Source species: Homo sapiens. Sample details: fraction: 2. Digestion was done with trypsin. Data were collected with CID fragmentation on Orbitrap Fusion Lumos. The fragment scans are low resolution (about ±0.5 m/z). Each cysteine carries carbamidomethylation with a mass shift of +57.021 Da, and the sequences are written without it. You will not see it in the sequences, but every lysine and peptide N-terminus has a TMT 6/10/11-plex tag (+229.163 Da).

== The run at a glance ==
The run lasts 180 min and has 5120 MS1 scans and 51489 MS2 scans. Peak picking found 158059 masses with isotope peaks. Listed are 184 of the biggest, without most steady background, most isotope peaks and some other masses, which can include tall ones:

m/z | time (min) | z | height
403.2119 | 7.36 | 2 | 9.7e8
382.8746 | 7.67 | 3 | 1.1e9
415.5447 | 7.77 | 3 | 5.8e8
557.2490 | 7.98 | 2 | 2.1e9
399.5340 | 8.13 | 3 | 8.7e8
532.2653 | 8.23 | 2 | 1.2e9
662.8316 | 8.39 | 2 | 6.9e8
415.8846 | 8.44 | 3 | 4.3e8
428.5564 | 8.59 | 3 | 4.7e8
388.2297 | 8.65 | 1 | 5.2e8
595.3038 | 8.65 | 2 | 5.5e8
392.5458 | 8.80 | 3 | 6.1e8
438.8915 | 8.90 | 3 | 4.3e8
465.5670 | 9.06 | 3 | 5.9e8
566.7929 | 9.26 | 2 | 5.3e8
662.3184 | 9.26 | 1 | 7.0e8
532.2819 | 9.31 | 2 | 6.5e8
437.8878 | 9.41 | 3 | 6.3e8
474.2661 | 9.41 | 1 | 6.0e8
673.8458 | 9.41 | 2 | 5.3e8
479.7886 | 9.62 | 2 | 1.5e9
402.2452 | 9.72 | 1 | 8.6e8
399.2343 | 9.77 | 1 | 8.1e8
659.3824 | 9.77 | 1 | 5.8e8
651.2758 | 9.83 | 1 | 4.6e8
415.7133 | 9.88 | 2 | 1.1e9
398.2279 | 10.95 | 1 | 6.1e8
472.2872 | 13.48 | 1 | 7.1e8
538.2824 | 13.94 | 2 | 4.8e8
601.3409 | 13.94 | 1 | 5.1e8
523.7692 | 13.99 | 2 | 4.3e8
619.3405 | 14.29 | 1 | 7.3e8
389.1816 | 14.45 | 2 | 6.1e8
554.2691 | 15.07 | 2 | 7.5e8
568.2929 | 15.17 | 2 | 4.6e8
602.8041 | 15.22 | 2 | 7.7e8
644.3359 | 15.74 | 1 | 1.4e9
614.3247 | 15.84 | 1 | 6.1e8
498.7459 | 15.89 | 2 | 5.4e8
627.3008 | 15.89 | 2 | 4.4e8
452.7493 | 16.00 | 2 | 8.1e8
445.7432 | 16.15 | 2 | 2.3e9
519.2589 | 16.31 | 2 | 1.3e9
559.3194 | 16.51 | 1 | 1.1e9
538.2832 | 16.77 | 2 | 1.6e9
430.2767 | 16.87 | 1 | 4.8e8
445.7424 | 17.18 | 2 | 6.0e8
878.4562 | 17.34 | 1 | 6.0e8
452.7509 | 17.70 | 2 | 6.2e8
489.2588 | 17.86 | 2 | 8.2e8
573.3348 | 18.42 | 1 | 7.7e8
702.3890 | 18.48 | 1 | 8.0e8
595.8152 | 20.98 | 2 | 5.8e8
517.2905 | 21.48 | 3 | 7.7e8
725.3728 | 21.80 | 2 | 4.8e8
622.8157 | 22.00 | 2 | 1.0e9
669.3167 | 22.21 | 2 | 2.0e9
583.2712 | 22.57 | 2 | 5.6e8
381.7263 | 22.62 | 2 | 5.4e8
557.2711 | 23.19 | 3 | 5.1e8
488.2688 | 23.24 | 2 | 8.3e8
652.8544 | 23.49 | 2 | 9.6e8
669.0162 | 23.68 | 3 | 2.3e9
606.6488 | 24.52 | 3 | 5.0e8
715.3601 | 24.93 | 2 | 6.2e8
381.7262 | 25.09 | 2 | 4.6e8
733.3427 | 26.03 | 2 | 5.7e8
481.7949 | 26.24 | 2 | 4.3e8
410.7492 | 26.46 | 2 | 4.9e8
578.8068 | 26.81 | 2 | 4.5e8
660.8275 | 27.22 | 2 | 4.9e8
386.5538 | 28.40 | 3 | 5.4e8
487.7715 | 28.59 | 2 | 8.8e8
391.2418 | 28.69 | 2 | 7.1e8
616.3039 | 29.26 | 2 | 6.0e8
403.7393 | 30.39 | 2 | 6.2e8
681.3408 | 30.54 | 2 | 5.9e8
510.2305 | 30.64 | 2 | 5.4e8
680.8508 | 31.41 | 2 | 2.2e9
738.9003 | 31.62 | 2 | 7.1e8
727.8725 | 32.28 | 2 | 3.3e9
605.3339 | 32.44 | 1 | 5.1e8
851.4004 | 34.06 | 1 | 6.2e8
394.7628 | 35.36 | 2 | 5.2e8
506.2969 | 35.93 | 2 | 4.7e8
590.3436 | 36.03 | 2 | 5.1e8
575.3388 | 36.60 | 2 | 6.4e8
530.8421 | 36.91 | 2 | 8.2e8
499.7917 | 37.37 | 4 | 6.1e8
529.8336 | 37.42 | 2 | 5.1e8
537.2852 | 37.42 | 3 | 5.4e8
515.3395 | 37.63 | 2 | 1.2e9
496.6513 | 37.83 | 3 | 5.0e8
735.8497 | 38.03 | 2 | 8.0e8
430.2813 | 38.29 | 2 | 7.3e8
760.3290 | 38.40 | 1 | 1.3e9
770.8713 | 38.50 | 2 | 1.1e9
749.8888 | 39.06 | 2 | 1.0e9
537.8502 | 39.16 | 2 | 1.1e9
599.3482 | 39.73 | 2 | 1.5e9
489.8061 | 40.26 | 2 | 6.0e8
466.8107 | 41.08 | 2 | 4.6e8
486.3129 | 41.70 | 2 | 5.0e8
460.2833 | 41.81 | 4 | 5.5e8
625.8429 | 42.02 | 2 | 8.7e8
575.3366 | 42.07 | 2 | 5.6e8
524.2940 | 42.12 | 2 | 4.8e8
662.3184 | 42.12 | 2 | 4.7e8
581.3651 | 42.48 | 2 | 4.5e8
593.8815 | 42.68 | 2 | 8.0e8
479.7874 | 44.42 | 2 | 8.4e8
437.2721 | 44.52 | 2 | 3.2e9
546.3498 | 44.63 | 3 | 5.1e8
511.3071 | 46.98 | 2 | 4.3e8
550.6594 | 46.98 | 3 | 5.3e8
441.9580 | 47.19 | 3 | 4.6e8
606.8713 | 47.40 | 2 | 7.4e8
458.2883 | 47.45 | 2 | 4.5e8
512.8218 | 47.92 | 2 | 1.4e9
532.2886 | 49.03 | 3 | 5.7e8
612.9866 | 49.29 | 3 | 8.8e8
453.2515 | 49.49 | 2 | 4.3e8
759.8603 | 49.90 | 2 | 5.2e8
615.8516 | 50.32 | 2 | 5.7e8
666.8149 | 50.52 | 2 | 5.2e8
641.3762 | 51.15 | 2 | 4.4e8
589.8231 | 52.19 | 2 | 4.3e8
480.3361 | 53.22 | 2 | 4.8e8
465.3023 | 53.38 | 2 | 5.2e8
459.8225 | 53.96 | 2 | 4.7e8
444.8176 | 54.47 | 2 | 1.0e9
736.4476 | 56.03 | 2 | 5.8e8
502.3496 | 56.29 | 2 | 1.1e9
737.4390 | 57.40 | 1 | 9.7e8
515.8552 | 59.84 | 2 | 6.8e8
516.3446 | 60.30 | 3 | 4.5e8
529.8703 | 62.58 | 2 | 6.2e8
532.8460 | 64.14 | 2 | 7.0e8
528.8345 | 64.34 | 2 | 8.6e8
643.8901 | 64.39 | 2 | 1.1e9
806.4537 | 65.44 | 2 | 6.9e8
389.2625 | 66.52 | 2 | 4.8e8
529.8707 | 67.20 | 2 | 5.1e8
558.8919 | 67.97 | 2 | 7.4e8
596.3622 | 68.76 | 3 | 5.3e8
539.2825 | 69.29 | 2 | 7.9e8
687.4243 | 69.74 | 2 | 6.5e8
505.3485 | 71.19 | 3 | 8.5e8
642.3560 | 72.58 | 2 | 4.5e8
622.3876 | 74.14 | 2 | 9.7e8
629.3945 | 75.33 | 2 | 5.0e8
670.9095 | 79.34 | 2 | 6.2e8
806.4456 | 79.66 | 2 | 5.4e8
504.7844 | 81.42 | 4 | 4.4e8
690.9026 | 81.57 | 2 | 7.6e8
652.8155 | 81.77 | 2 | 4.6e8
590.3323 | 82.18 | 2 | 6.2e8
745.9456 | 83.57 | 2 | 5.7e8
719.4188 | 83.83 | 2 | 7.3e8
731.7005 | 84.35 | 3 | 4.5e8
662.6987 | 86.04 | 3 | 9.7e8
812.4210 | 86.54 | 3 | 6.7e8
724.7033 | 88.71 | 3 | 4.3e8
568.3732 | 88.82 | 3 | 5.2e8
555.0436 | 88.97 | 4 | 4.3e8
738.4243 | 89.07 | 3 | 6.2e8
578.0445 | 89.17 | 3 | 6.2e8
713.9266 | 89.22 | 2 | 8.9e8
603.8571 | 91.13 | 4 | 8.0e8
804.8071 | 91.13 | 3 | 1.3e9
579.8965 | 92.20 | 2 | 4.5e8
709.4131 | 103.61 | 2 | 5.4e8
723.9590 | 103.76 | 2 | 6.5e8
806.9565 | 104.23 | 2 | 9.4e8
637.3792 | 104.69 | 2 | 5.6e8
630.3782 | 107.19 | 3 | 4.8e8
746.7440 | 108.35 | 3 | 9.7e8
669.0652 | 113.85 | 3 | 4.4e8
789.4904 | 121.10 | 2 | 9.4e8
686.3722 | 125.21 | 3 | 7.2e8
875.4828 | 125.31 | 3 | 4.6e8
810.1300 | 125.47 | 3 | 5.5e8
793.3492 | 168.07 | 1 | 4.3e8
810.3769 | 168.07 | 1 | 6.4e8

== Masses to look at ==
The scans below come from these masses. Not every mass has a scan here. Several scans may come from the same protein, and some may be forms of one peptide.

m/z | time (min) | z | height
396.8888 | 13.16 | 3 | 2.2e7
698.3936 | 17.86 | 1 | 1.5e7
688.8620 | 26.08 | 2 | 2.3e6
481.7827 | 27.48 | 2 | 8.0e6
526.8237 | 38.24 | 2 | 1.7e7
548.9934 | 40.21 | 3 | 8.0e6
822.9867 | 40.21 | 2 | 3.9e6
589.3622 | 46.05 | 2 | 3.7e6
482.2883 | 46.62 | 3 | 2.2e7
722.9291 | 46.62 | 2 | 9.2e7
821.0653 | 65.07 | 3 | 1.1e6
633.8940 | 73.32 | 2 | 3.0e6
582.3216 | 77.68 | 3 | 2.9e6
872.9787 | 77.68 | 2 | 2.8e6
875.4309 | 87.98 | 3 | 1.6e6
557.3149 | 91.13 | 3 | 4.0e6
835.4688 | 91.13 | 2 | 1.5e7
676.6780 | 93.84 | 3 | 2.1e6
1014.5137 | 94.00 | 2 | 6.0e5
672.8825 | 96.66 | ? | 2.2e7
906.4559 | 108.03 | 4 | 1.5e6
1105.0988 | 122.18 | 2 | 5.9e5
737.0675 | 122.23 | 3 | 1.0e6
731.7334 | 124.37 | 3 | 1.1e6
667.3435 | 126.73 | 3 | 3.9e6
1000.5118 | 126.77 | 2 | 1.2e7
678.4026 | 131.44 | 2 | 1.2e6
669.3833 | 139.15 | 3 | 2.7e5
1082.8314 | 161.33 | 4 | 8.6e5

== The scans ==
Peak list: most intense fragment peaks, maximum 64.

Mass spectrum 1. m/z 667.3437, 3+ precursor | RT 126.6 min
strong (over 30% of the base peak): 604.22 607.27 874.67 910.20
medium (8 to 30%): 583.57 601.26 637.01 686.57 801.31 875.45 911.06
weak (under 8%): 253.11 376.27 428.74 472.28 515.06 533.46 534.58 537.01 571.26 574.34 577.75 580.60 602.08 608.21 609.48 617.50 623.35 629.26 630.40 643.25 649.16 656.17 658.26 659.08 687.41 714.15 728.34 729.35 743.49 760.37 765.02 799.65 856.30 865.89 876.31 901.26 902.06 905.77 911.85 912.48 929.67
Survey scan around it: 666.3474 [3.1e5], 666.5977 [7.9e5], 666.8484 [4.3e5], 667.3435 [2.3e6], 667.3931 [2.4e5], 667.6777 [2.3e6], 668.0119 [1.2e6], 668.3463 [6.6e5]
Peaks accounted for: y(2) (253.11), y(5) (629.26), y(6) (728.34), b(5)++ (428.74), b(7)++ (537.01), b(9)++ (637.01), b(10)++ (686.57), b(12)++ (801.31), b(13)++ (874.67), b(14)++ (910.20), b(8)-H2O++ (571.26), y(5) iso1 (630.40), y(6) iso1 (729.35)
Proposed sequence: RLEDLSESIVNDFAY
Confidence in the match: near certain, 99%
Source protein: Transmembrane emp24 domain-containing protein 10 (TMED10, P49755)

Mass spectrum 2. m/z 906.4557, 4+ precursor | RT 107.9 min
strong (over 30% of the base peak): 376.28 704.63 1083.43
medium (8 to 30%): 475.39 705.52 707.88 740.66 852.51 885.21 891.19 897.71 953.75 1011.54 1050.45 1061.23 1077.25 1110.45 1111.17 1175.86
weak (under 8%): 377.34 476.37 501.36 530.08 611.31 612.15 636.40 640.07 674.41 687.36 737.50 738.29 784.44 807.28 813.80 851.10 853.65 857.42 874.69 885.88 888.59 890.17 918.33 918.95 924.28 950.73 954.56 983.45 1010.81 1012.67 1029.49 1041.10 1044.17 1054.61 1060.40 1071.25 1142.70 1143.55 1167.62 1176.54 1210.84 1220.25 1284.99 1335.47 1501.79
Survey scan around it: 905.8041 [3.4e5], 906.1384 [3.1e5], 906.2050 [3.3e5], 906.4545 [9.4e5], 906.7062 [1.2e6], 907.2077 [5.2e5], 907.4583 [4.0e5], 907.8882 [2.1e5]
Peaks accounted for: y(1) (376.28), y(2) (475.39), y(4) (737.50), y(5) (852.51), y(7) (1054.61), b(2) (674.41), b(6)++ (501.36), b(9)++ (640.07), b(10)++ (704.63), b(18)++ (1110.45), b(19)++ (1175.86), b(22)++ (1335.47), y(8)-H2O (1167.62), y(17)-H2O++ (1050.45), b(15)++ or y(6) (953.75), y(1) iso1 (377.34), y(2) iso1 (476.37)
Proposed sequence: SKGGNVGYGEPSDQADVVMSMTTDDFVK isolated at M+1
Confidence in the match: very likely, 95%
Source protein: Hydroxysteroid dehydrogenase-like protein 2 (HSDL2, Q6YN16)

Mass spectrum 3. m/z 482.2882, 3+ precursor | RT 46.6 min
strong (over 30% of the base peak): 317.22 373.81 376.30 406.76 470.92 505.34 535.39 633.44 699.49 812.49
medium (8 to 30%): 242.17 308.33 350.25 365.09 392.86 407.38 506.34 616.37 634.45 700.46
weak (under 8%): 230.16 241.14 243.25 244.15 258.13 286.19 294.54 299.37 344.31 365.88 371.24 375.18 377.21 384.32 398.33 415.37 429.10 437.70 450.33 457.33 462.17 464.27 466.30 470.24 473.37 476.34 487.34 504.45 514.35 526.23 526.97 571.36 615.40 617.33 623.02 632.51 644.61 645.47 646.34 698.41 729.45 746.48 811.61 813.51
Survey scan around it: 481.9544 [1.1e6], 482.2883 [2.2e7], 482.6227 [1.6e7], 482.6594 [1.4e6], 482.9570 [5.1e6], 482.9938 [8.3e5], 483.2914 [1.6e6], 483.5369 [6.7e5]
Peaks accounted for: y(1) (376.30), y(2) (505.34), y(3) (633.44), y(3)++ (317.22), y(4) (746.48), y(4)++ (373.81), b(2) (457.33), b(3) (514.35), b(4) (571.36), b(5) (699.49), b(5)++ (350.25), b(6) (812.49), b(6)++ (406.76), b(7)++ (470.92), b(8)++ (535.39), y(2)-H2O (487.34), y(3)-H2O (615.40), y(3)-NH3 (616.37), y(4)-H2O++ or y(4)-NH3++ (365.09), y(1) iso1 (377.21), y(2) iso1 (506.34), y(3)-NH3 iso1 (617.33), y(3) iso1 (634.45), b(5) iso1 (700.46), b(6) iso1 (813.51)
Proposed sequence: NIGGQIQEK
Confidence in the match: near certain, 99%
Source protein: Protein unc-45 homolog A (UNC45A, Q9H3U1)

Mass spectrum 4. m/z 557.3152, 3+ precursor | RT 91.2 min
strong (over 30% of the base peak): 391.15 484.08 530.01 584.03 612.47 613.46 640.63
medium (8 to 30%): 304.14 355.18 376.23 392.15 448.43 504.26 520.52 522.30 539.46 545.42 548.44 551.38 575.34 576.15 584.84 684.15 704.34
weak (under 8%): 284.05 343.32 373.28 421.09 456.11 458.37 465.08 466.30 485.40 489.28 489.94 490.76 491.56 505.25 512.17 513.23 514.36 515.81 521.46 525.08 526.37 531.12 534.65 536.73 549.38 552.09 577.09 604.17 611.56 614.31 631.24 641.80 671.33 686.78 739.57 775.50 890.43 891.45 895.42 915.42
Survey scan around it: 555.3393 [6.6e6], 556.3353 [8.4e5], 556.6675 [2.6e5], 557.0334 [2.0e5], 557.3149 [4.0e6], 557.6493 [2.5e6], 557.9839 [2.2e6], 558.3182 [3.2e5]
Peaks accounted for: y(2) (304.14), y(3) (391.15), y(4) (504.26), y(5) (575.34), y(6) (704.34), y(7) (775.50), y(8) (890.43), y(10)++ (530.01), b(1) (343.32), b(4) (612.47), b(7)++ (448.43), b(8)++ (484.08), b(9)++ (548.44), b(10)++ (584.03), b(11)++ (640.63), b(12)++ (684.15), b(9)-H2O++ (539.46), a(3) (485.40), precursor-H2O+++ (551.38), y(3) iso1 (392.15), y(4) iso1 (505.25), y(5) iso1 (576.15), b(4) iso1 (613.46), y(8) iso1 (891.45)
Proposed sequence: LIGVPADAEALSER
Confidence in the match: near certain, 99%
Source protein: Protein Spindly (SPDL1, Q96EA4)

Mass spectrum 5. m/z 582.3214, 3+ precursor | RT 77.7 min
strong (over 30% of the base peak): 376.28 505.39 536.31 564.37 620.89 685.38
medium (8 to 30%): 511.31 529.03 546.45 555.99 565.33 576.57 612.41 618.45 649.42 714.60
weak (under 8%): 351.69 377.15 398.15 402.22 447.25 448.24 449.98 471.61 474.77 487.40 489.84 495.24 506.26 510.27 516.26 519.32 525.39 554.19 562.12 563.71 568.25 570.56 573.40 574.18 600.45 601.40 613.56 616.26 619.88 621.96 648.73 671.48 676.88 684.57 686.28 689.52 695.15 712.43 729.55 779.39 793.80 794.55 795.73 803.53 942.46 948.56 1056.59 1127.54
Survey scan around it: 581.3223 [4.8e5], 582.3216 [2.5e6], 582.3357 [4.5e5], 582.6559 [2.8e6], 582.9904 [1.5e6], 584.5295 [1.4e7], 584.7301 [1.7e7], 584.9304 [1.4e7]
Peaks accounted for: y(1) (376.28), y(2) (505.39), y(3) (618.45), y(4) (689.52), y(5) (803.53), b(4) (616.26), b(5) (779.39), b(6) (942.46), b(7) (1056.59), b(7)++ (529.03), b(8) (1127.54), b(8)++ (564.37), b(9)++ (620.89), b(10)++ (685.38), y(9)-H2O++ (649.42), b(3)-H2O (511.31), precursor-H2O+++ (576.57), y(1) iso1 (377.15), y(2) iso1 (506.26)
Proposed sequence: EAVSYYNALEK
Confidence in the match: near certain, 99%
Source protein: Protein Spindly (SPDL1, Q96EA4)

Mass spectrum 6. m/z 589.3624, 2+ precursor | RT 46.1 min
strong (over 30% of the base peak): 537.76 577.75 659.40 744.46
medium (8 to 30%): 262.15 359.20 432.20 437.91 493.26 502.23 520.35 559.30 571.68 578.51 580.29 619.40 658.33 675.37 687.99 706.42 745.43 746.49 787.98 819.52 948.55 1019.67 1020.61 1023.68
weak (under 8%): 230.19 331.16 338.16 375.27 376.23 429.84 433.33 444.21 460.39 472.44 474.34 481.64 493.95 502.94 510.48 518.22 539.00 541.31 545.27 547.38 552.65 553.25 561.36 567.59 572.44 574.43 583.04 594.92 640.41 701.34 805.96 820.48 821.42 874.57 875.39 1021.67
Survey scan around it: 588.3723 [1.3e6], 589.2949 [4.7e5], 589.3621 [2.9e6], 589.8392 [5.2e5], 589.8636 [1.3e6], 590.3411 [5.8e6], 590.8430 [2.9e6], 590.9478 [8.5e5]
Peaks accounted for: y(1) (376.23), y(2) (433.33), y(3) (520.35), y(4) (619.40), y(5) (706.42), y(6) (819.52), b(1) (359.20), b(2) (472.44), b(3) (559.30), b(4) (658.33), b(5) (745.43), y(3)-H2O (502.23), b(3)-H2O (541.31), b(4)-H2O (640.41), a(1) (331.16), a(2) (444.21), precursor-H2O++ (580.29), y(6) iso1 (820.48)
Proposed sequence: ELSVSGK
Confidence in the match: near certain, 99%
Source protein: F-box only protein 38 (FBXO38, Q6PIJ6)

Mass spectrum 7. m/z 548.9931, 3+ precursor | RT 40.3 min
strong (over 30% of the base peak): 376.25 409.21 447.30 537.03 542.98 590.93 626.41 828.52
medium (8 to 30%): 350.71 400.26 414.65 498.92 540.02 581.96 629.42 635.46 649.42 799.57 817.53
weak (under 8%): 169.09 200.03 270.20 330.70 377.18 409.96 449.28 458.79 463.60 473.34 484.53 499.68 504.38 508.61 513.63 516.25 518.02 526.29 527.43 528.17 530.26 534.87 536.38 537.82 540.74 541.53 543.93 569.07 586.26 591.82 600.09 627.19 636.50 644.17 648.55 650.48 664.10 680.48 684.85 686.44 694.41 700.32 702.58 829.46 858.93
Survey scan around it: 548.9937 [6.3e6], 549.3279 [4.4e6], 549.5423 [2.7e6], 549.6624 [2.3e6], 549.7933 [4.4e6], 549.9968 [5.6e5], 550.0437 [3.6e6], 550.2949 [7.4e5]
Peaks accounted for: y(1) (376.25), y(2) (447.30), y(4) (649.42), y(6) (817.53), y(6)++ (409.21), y(7)++ (473.34), b(3) (516.25), b(4) (629.42), b(5)++ (350.71), b(6) (828.52), b(6)++ (414.65), b(8)++ (498.92), b(11)++ (635.46), y(6)-H2O (799.57), y(6)-H2O++ (400.26), b(10)-H2O++ (590.93), b(11)-H2O++ (626.41), precursor-H2O+++ (542.98), y(1) iso1 (377.18), y(4) iso1 (650.48), b(6) iso1 (829.46)
Proposed sequence: SQAIAQPATTAK
Confidence in the match: near certain, 99%
Source protein: Alpha-ketoglutarate-dependent dioxygenase alkB homolog 3 (ALKBH3, Q96Q83)

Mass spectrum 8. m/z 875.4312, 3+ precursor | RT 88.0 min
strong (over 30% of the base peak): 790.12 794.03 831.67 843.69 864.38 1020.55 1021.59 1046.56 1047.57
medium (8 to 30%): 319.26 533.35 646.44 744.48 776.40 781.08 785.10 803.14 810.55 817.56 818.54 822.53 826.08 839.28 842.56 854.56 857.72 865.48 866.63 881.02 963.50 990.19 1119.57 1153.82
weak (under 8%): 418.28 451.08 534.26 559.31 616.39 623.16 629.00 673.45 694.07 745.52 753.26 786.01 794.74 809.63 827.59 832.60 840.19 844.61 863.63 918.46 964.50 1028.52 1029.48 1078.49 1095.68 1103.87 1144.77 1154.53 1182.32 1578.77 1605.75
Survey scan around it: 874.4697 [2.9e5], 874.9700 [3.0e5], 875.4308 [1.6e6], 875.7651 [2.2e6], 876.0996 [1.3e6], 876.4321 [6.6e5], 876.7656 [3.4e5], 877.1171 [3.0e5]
Peaks accounted for: y(3) (319.26), y(4) (418.28), y(5) (533.35), y(6) (646.44), y(7) (864.38), y(8) (963.50), y(9) (1020.55), y(10) (1119.57), y(14) (1578.77), y(14)++ (790.12), b(4) (616.39), b(5) (744.48), b(7) (918.46), b(13)++ (803.14), b(14)++ (831.67), b(15)++ (881.02), b(16)++ (990.19), b(19)++ (1153.82), b(20)++ (1182.32), y(14)-H2O++ (781.08), b(8)-H2O (1028.52), b(11)-H2O++ (694.07), b(13)-H2O++ (794.03), b(14)-H2O++ (822.53), b(19)-H2O++ (1144.77), b(8) or b(17)++ (1046.56), y(5) iso1 (534.26), b(5) iso1 (745.52), y(7) iso1 (865.48), y(8) iso1 (964.50), y(9) iso1 (1021.59)
Proposed sequence: VASEQSSQPTCTVGVW[Dioxidation]IDVGSR
Confidence in the match: very likely, 90%
Source protein: Cytochrome b-c1 complex subunit 1, mitochondrial (UQCRC1, P31930)

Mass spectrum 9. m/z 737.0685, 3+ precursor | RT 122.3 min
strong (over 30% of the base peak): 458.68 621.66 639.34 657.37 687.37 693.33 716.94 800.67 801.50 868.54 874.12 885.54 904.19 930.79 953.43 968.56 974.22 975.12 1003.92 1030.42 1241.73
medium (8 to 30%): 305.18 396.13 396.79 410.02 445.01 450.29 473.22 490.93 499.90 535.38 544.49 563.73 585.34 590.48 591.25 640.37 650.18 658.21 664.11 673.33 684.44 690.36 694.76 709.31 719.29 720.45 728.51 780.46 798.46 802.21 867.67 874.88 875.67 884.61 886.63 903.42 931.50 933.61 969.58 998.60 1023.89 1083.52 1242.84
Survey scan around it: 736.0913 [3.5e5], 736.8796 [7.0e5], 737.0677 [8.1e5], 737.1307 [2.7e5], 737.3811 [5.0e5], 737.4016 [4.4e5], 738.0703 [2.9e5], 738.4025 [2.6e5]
Peaks accounted for: y(3) (305.18), y(10) (968.56), y(11) (1083.52), b(3) (585.34), b(4) (684.44), b(6) (798.46), b(7) (885.54), b(8) (998.60), b(10) (1241.73), b(10)++ (621.66), b(16)++ (903.42), b(17)++ (953.43), b(18)++ (1003.92), b(6)-H2O (780.46), b(7) iso1 (886.63), y(10) iso1 (969.58), b(10) iso1 (1242.84)
Proposed sequence: ILEVGGSLQDPPGELAVTAN
Confidence in the match: very likely, 90%
Source protein: Protein unc-45 homolog A (UNC45A, Q9H3U1)

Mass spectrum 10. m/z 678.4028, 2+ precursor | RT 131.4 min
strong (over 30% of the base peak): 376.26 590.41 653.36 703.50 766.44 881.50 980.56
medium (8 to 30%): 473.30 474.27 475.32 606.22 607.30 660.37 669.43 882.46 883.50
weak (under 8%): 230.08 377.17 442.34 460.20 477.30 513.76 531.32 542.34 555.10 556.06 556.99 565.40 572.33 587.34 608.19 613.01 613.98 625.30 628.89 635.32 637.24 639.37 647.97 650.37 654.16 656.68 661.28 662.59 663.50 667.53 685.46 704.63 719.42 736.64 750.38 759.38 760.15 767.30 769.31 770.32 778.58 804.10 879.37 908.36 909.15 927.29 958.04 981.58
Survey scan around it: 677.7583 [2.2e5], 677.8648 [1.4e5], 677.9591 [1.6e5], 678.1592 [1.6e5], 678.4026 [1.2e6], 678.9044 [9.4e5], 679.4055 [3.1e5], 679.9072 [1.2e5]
Peaks accounted for: y(1) (376.26), y(2) (477.30), y(3) (590.41), y(4) (719.42), b(4) (766.44), b(6) (980.56), precursor-H2O++ (669.43), b(4) iso1 (767.30), b(6) iso1 (981.58)
Proposed sequence: FM[Oxidation]IELTK
Confidence in the match: very likely, 90%
Source protein: Zinc finger MYM-type protein 4 (ZMYM4, Q5VZL5)

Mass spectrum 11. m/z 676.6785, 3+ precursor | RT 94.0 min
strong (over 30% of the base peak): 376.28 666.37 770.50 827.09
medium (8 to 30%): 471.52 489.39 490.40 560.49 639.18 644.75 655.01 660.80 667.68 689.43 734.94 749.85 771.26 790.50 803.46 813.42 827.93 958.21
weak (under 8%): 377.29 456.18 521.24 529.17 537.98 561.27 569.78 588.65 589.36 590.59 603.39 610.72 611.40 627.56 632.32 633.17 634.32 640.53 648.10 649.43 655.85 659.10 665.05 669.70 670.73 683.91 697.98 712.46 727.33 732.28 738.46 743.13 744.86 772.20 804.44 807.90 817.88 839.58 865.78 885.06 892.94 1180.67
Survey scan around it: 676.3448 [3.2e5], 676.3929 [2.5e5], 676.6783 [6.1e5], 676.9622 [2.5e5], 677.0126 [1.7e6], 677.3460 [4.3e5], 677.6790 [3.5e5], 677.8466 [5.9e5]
Peaks accounted for: y(1) (376.28), y(2) (489.39), y(3) (560.49), y(4) (689.43), y(7)++ (569.78), b(3) (603.39), b(5) (803.46), b(10)++ (734.94), b(11)++ (770.50), b(12)++ (827.09), y(9)-H2O++ (660.80), y(1) iso1 (377.29), y(2) iso1 (490.40), b(5) iso1 (804.44)
Proposed sequence: MLESLSCECEAIK
Confidence in the match: near certain, 99%
Source protein: Protein Spindly (SPDL1, Q96EA4)

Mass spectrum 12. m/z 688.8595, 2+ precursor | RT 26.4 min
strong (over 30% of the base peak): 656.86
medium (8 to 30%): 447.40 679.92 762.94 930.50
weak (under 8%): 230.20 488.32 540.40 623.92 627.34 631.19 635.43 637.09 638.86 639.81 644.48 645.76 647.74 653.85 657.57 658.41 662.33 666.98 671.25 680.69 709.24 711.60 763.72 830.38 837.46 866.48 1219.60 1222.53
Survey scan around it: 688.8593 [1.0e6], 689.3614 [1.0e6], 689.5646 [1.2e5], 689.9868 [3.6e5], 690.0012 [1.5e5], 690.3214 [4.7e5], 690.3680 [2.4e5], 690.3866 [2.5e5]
Peaks accounted for: y(2) (447.40), b(2) (540.40), b(6) (930.50), precursor-H2O++ (679.92)
Proposed sequence: YM[Oxidation]SSTDAK
Confidence in the match: very likely, 90%
Source protein: Protein unc-45 homolog A (UNC45A, Q9H3U1)

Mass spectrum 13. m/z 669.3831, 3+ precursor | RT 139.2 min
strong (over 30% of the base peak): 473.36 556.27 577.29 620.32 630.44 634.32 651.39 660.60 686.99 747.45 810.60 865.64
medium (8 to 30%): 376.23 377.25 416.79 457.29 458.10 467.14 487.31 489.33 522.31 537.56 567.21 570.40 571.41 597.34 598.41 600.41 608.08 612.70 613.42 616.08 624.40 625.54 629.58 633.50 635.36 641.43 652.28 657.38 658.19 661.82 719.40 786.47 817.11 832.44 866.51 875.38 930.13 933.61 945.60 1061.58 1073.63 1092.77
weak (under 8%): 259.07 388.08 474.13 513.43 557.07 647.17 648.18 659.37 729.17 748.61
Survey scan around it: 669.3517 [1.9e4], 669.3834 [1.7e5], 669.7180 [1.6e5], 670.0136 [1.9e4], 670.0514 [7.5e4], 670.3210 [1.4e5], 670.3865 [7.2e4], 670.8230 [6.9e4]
Peaks accounted for: y(3) (634.32), y(4) (747.45), y(5) (933.61), y(6) (1061.58), b(4) (719.40), b(5) (832.44), b(6) (945.60), b(6)++ (473.36), b(7) (1073.63), b(7)++ (537.56), b(8)++ (630.44), b(9)++ (686.99), b(10)++ (865.64), b(11)++ (930.13), y(2)-H2O (259.07), y(3) iso1 (635.36), y(4) iso1 (748.61)
Proposed sequence: YTPQLLQWLKEE
Confidence in the match: near certain, 99%
Source protein: Delta-aminolevulinic acid dehydratase (ALAD, P13716)

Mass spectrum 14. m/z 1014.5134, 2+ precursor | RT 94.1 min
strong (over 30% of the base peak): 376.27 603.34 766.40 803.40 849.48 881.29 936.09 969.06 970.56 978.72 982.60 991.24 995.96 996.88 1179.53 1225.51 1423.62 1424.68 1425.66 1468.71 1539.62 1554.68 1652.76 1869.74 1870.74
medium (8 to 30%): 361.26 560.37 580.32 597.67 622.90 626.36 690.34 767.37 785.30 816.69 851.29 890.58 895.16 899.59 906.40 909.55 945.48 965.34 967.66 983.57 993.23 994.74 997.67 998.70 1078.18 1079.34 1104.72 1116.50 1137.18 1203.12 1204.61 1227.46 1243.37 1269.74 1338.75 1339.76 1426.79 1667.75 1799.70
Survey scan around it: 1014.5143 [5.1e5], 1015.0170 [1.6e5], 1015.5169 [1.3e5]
The same neutral mass as scan 11, in a different charge state and at about the same time. Recurring here: scan 11's b(3), b(5), y(1) and y(3).
Peaks accounted for: y(1) (376.27), y(3) (560.37), y(5) (849.48), y(8) (1225.51), y(9) (1338.75), y(10) (1425.66), y(11) (1554.68), y(12) (1667.75), b(1) (361.26), b(3) (603.34), b(4) (690.34), b(5) (803.40), b(6) (890.58), b(8) (1179.53), b(10) (1468.71), b(11) (1539.62), b(12) (1652.76), b(5)-H2O (785.30), y(9) iso1 (1339.76), y(10) iso1 (1426.79)
Proposed sequence: MLESLSCECEAIK
Confidence in the match: near certain, 99%
Source protein: Protein Spindly (SPDL1, Q96EA4)

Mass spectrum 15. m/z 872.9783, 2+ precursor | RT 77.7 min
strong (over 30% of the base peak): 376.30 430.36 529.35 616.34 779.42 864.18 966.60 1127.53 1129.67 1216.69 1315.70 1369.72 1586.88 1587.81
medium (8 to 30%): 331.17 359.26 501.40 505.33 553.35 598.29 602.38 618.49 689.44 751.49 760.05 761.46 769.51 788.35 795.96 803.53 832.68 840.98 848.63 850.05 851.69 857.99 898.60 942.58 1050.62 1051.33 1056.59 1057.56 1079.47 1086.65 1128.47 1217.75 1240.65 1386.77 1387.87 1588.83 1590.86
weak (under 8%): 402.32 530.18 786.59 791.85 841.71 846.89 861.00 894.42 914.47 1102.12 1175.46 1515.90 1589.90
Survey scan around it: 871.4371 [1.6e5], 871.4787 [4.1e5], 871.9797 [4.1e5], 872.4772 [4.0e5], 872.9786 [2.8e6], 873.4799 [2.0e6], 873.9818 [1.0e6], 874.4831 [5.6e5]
The same neutral mass as scan 5, in a different charge state and at about the same time. The peaks in common include that scan's b(6), b(7), b(8), y(1), y(2), y(3), y(4) and y(5).
Peaks accounted for: y(1) (376.30), y(2) (505.33), y(3) (618.49), y(4) (689.44), y(5) (803.53), y(6) (966.60), y(7) (1129.67), y(8) (1216.69), y(9) (1315.70), y(10) (1386.77), b(1) (359.26), b(2) (430.36), b(3) (529.35), b(4) (616.34), b(5) (779.42), b(6) (942.58), b(7) (1056.59), b(8) (1127.53), b(9) (1240.65), b(10) (1369.72), y(5)-NH3 (786.59), b(4)-H2O (598.29), b(5)-H2O (761.46), a(1) (331.17), a(3) (501.40), a(5) (751.49), a(6) (914.47), precursor-H2O++ (864.18), b(3) iso1 (530.18), b(7) iso1 (1057.56), b(8) iso1 (1128.47), y(8) iso1 (1217.75), y(10) iso1 (1387.87)
Proposed sequence: EAVSYYNALEK
Confidence in the match: near certain, 99%
Source protein: Protein Spindly (SPDL1, Q96EA4)

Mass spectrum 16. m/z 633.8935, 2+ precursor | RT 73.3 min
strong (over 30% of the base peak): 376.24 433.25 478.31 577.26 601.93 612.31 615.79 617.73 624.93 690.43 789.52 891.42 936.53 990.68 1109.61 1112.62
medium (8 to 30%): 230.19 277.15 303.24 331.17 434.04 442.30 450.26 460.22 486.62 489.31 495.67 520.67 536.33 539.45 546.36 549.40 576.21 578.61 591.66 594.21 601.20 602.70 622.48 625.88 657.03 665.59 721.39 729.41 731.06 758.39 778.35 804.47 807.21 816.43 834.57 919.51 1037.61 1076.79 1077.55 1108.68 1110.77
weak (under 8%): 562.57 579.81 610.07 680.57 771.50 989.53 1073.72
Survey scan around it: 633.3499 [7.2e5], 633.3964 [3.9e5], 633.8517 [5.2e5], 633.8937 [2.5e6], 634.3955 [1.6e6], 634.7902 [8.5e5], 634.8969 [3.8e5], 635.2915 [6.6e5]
Peaks accounted for: y(1) (376.24), y(2) (433.25), y(3) (546.36), y(5) (690.43), y(6) (789.52), y(7) (936.53), b(1) (331.17), b(2) (478.31), b(3) (577.26), b(5) (721.39), b(6) (834.57), b(7) (891.42), y(6)-H2O (771.50), y(7)-NH3 (919.51), b(2)-H2O (460.22), b(6)-H2O (816.43), a(1) (303.24), a(2) (450.26), a(3) (549.40), precursor-H2O++ (624.93)
Proposed sequence: TFVGSLGK
Confidence in the match: likely, 80%
Source protein: Zinc finger protein 770 (ZNF770, Q6IQ21), if the peptide is right

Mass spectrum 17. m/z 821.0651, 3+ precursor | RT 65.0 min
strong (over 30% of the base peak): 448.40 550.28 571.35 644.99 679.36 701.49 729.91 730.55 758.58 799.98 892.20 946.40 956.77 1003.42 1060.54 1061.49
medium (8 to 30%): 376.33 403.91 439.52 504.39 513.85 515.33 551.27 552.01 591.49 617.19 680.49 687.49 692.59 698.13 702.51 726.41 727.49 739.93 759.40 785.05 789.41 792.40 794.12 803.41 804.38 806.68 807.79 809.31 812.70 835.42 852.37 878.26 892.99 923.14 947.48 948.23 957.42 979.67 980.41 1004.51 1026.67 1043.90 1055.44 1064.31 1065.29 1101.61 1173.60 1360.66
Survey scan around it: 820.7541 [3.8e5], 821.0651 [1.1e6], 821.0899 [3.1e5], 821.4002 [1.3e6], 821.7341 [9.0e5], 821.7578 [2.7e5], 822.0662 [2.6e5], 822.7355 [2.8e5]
Peaks accounted for: y(4) (550.28), y(5) (679.36), y(6) (792.40), y(8) (946.40), y(9) (1003.42), y(10) (1060.54), y(11) (1173.60), b(3) (515.33), b(7)++ (448.40), b(8) (1026.67), b(8)++ (513.85), b(9)++ (571.35), b(10)++ (644.99), b(11)++ (701.49), b(12)++ (729.91), b(13)++ (758.58), b(15)++ (835.42), b(16)++ (892.20), b(17)++ (956.77), b(19)++ (1064.31), b(11)-H2O++ (692.59), y(4) iso1 (551.27), y(5) iso1 (680.49), y(8) iso1 (947.48), y(9) iso1 (1004.51), y(10) iso1 (1061.49)
Proposed sequence: TAIHTAAMDM[Oxidation]LGGPGIESQCR
Confidence in the match: near certain, 98%
Source protein: Hydroxysteroid dehydrogenase-like protein 2 (HSDL2, Q6YN16)

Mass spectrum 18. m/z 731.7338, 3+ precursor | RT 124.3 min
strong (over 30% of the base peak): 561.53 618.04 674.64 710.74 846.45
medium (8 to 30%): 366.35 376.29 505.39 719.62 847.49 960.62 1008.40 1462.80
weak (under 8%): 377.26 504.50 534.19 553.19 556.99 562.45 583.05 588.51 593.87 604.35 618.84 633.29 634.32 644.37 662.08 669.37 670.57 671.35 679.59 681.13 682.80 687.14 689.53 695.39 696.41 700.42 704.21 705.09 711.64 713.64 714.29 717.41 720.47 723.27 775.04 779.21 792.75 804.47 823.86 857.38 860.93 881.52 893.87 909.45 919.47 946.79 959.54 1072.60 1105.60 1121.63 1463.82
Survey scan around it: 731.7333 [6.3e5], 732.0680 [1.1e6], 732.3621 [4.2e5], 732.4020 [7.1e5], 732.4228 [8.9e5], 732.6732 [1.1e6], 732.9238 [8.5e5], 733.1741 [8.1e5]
Peaks accounted for: y(1) (376.29), y(2) (505.39), y(4)++ (366.35), y(5) (846.45), y(6) (959.54), y(7) (1072.60), y(11)++ (804.47), b(6) (1008.40), b(7) (1121.63), b(7)++ (561.53), b(8)++ (618.04), b(9)++ (674.64), b(10) (1462.80), b(13)++ (909.45), y(1) iso1 (377.26), y(5) iso1 (847.49), b(10) iso1 (1463.82)
Proposed sequence: VEQM[Oxidation]FQILLDPEEK
Confidence in the match: near certain, 99%
Source protein: Protein unc-45 homolog A (UNC45A, Q9H3U1)

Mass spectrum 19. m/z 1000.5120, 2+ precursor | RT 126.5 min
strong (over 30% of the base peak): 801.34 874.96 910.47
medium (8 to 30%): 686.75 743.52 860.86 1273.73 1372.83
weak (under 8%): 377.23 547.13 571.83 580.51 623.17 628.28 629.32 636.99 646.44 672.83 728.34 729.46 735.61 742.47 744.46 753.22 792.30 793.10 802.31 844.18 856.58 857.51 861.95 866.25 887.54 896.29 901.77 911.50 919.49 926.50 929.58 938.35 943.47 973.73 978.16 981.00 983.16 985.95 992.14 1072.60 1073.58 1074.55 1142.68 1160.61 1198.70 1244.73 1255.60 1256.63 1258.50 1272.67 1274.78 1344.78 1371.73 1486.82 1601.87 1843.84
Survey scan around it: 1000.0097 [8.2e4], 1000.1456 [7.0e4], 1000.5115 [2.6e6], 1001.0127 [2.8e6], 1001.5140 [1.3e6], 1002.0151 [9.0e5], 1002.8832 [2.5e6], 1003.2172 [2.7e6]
The same neutral mass as scan 1, in a different charge state and at about the same time. Recurring here: scan 1's b(9)++, b(10)++, b(12)++ and y(6).
Peaks accounted for: y(6) (728.34), y(12) (1372.83), b(3) (628.28), b(4) (743.52), b(5) (856.58), b(7) (1072.60), b(8)++ (580.51), b(9) (1272.67), b(9)++ (636.99), b(10) (1371.73), b(10)++ (686.75), b(12)++ (801.34), b(9)-NH3 (1255.60), b(14)++ or y(8)-H2O (910.47), b(4) iso1 (744.46), b(5) iso1 (857.51), b(7) iso1 (1073.58), b(9)-NH3 iso1 (1256.63)
Proposed sequence: RLEDLSESIVNDFAY
Confidence in the match: near certain, 99%
Source protein: Transmembrane emp24 domain-containing protein 10 (TMED10, P49755)

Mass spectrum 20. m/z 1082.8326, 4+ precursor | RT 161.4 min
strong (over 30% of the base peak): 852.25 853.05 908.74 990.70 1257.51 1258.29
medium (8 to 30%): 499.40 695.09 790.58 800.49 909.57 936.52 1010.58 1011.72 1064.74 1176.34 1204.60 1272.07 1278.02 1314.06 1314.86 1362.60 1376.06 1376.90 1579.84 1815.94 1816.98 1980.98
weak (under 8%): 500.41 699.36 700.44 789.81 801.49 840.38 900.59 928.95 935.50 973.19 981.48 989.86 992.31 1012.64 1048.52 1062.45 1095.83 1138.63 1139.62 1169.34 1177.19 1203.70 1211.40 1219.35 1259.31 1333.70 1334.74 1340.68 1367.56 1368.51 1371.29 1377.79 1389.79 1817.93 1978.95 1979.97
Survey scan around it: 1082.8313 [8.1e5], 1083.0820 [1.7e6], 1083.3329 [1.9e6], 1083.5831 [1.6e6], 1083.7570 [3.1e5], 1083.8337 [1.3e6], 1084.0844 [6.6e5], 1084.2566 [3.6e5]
Peaks accounted for: y(5) (499.40), y(8) (800.49), y(10) (1010.58), y(11) (1138.63), y(23)++ (1257.51), y(24)++ (1314.06), b(9) (1203.70), b(11)++ (695.09), b(14)++ (852.25), b(15) (1815.94), b(15)++ (908.74), b(16) (1978.95), b(23)++ (1376.06), y(5) iso1 (500.41), y(8) iso1 (801.49), y(10) iso1 (1011.72), y(11) iso1 (1139.62), b(16) iso1 (1979.97)
Proposed sequence: AWQTATTTLNASNLIYPIFVTDVPDDIQPITSLPGVAR
Confidence in the match: very likely, 90%
Source protein: Delta-aminolevulinic acid dehydratase (ALAD, P13716)

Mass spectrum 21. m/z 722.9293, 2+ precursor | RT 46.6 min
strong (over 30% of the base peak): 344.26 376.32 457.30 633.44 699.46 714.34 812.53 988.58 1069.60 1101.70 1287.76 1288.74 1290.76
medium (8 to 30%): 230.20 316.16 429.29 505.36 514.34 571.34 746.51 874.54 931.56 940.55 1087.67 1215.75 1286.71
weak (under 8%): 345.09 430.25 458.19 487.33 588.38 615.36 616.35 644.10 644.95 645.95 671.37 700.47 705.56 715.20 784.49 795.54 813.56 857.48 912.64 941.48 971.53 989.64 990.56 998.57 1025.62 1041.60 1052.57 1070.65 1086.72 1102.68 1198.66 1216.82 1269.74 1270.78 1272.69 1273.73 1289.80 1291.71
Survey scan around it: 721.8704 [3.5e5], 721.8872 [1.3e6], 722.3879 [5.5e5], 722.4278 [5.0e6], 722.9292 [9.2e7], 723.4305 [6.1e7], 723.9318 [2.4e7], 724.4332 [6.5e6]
Same neutral mass as scan 3, at another charge and at about the same time. Shared peaks include scan 3's b(3), b(4), b(5), b(6), y(1), y(2), y(3) and y(4).
Peaks accounted for: y(1) (376.32), y(2) (505.36), y(3) (633.44), y(4) (746.51), y(5) (874.54), y(6) (931.56), y(7) (988.58), y(8) (1101.70), b(1) (344.26), b(2) (457.30), b(3) (514.34), b(4) (571.34), b(5) (699.46), b(6) (812.53), b(7) (940.55), b(8) (1069.60), y(2)-H2O (487.33), y(3)-H2O (615.36), y(3)-NH3 (616.35), y(5)-NH3 (857.48), y(7)-NH3 (971.53), b(6)-NH3 (795.54), b(8)-NH3 (1052.57), a(1) (316.16), a(2) (429.29), a(6) (784.49), a(7) (912.64), a(8) (1041.60), precursor-H2O++ (714.34), b(2) iso1 (458.19), b(5) iso1 (700.47), b(6) iso1 (813.56), b(7) iso1 (941.48), y(7) iso1 (989.64), b(8) iso1 (1070.65), y(8) iso1 (1102.68)
Proposed sequence: NIGGQIQEK
Confidence in the match: near certain, 99%
Source protein: Protein unc-45 homolog A (UNC45A, Q9H3U1)

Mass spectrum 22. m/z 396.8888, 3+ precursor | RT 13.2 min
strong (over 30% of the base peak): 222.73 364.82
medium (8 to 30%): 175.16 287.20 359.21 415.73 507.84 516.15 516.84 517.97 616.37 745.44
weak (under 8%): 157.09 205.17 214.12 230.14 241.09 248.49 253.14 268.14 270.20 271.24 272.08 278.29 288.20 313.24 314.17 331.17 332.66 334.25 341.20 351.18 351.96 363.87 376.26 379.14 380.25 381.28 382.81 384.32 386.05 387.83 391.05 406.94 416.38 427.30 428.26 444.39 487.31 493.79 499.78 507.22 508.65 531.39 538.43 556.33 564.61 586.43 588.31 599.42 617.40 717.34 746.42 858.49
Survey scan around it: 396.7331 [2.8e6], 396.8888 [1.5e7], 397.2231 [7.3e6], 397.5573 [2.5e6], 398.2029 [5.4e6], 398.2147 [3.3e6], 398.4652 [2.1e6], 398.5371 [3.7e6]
Peaks accounted for: none
Proposed sequence: unidentified

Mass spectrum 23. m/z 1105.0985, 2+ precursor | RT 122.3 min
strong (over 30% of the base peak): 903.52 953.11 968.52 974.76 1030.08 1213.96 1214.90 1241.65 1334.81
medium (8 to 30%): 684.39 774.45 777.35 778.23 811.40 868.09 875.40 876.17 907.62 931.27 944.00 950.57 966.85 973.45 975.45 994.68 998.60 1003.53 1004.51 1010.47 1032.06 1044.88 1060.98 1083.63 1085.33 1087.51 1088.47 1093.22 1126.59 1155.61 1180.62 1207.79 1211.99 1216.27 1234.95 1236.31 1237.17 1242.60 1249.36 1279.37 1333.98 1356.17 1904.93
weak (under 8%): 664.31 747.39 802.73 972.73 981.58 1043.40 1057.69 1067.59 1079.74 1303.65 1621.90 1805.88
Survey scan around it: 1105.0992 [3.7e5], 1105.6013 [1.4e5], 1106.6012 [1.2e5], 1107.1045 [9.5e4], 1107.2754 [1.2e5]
Same neutral mass as scan 9, at another charge and at about the same time. Shared peaks include scan 9's b(4), b(8), b(10), y(10) and y(11).
Peaks accounted for: y(8) (774.45), y(10) (968.52), y(11) (1083.63), b(4) (684.39), b(8) (998.60), b(9) (1126.59), b(10) (1241.65), b(14) (1621.90), b(16) (1805.88), b(17) (1904.93), y(10)-H2O (950.57), b(8)-NH3 (981.58), b(10) iso1 (1242.60)
Proposed sequence: ILEVGGSLQDPPGELAVTAN
Confidence in the match: very likely, 90%
Source protein: Protein unc-45 homolog A (UNC45A, Q9H3U1)

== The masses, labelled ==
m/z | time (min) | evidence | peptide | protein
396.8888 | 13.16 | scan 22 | no label | -
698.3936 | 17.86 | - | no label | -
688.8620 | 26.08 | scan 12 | YM[Oxidation]SSTDAK | UNC45A
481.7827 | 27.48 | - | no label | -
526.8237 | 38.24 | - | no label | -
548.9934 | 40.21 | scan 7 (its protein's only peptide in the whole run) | SQAIAQPATTAK | ALKBH3 (rests on one peptide)
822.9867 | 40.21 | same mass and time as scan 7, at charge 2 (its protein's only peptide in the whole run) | SQAIAQPATTAK | ALKBH3 (rests on one peptide)
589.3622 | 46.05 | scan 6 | ELSVSGK | FBXO38
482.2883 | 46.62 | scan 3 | NIGGQIQEK | UNC45A
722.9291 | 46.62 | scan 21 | NIGGQIQEK | UNC45A
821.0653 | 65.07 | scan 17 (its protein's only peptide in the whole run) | TAIHTAAMDM[Oxidation]LGGPGIESQCR | HSDL2 (rests on one peptide)
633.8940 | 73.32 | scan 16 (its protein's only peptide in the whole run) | TFVGSLGK (uncertain) | ZNF770, if the peptide is right (rests on one peptide)
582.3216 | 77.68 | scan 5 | EAVSYYNALEK | SPDL1
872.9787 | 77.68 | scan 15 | EAVSYYNALEK | SPDL1
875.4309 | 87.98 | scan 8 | VASEQSSQPTCTVGVW[Dioxidation]IDVGSR | UQCRC1
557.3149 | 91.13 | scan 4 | LIGVPADAEALSER | SPDL1
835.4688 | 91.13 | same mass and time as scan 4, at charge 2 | LIGVPADAEALSER | SPDL1
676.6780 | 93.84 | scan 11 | MLESLSCECEAIK | SPDL1
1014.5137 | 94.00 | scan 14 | MLESLSCECEAIK | SPDL1
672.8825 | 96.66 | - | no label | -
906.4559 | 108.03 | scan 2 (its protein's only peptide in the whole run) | SKGGNVGYGEPSDQADVVMSMTTDDFVK isolated at M+1 | HSDL2 (rests on one peptide)
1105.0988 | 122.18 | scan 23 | ILEVGGSLQDPPGELAVTAN | UNC45A
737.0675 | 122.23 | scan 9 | ILEVGGSLQDPPGELAVTAN | UNC45A
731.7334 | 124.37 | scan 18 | VEQM[Oxidation]FQILLDPEEK | UNC45A
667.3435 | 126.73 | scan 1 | RLEDLSESIVNDFAY | TMED10
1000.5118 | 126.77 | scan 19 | RLEDLSESIVNDFAY | TMED10
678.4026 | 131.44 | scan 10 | FM[Oxidation]IELTK | ZMYM4
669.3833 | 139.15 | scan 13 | YTPQLLQWLKEE | ALAD
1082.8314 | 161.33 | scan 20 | AWQTATTTLNASNLIYPIFVTDVPDDIQPITSLPGVAR | ALAD

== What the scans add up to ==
- Scans 2 and 17: 2 peptides of Hydroxysteroid dehydrogenase-like protein 2 (HSDL2, Q6YN16). These scans cover residues 199-219 and 351-378 of its 418 residues.
- Scans 3, 9, 12, 18, 21 and 23: 4 peptides of Protein unc-45 homolog A (UNC45A, Q9H3U1). These scans cover residues 134-142, 145-166 and 347-366 of its 944 residues.
- Scans 4, 5, 11, 14 and 15: 3 peptides of Protein Spindly (SPDL1, Q96EA4). These scans cover residues 72-84, 218-228 and 535-548 of its 605 residues.
- Scans 13 and 20: 2 peptides of Delta-aminolevulinic acid dehydratase (ALAD, P13716). These scans cover residues 18-55 and 319-330 of its 330 residues.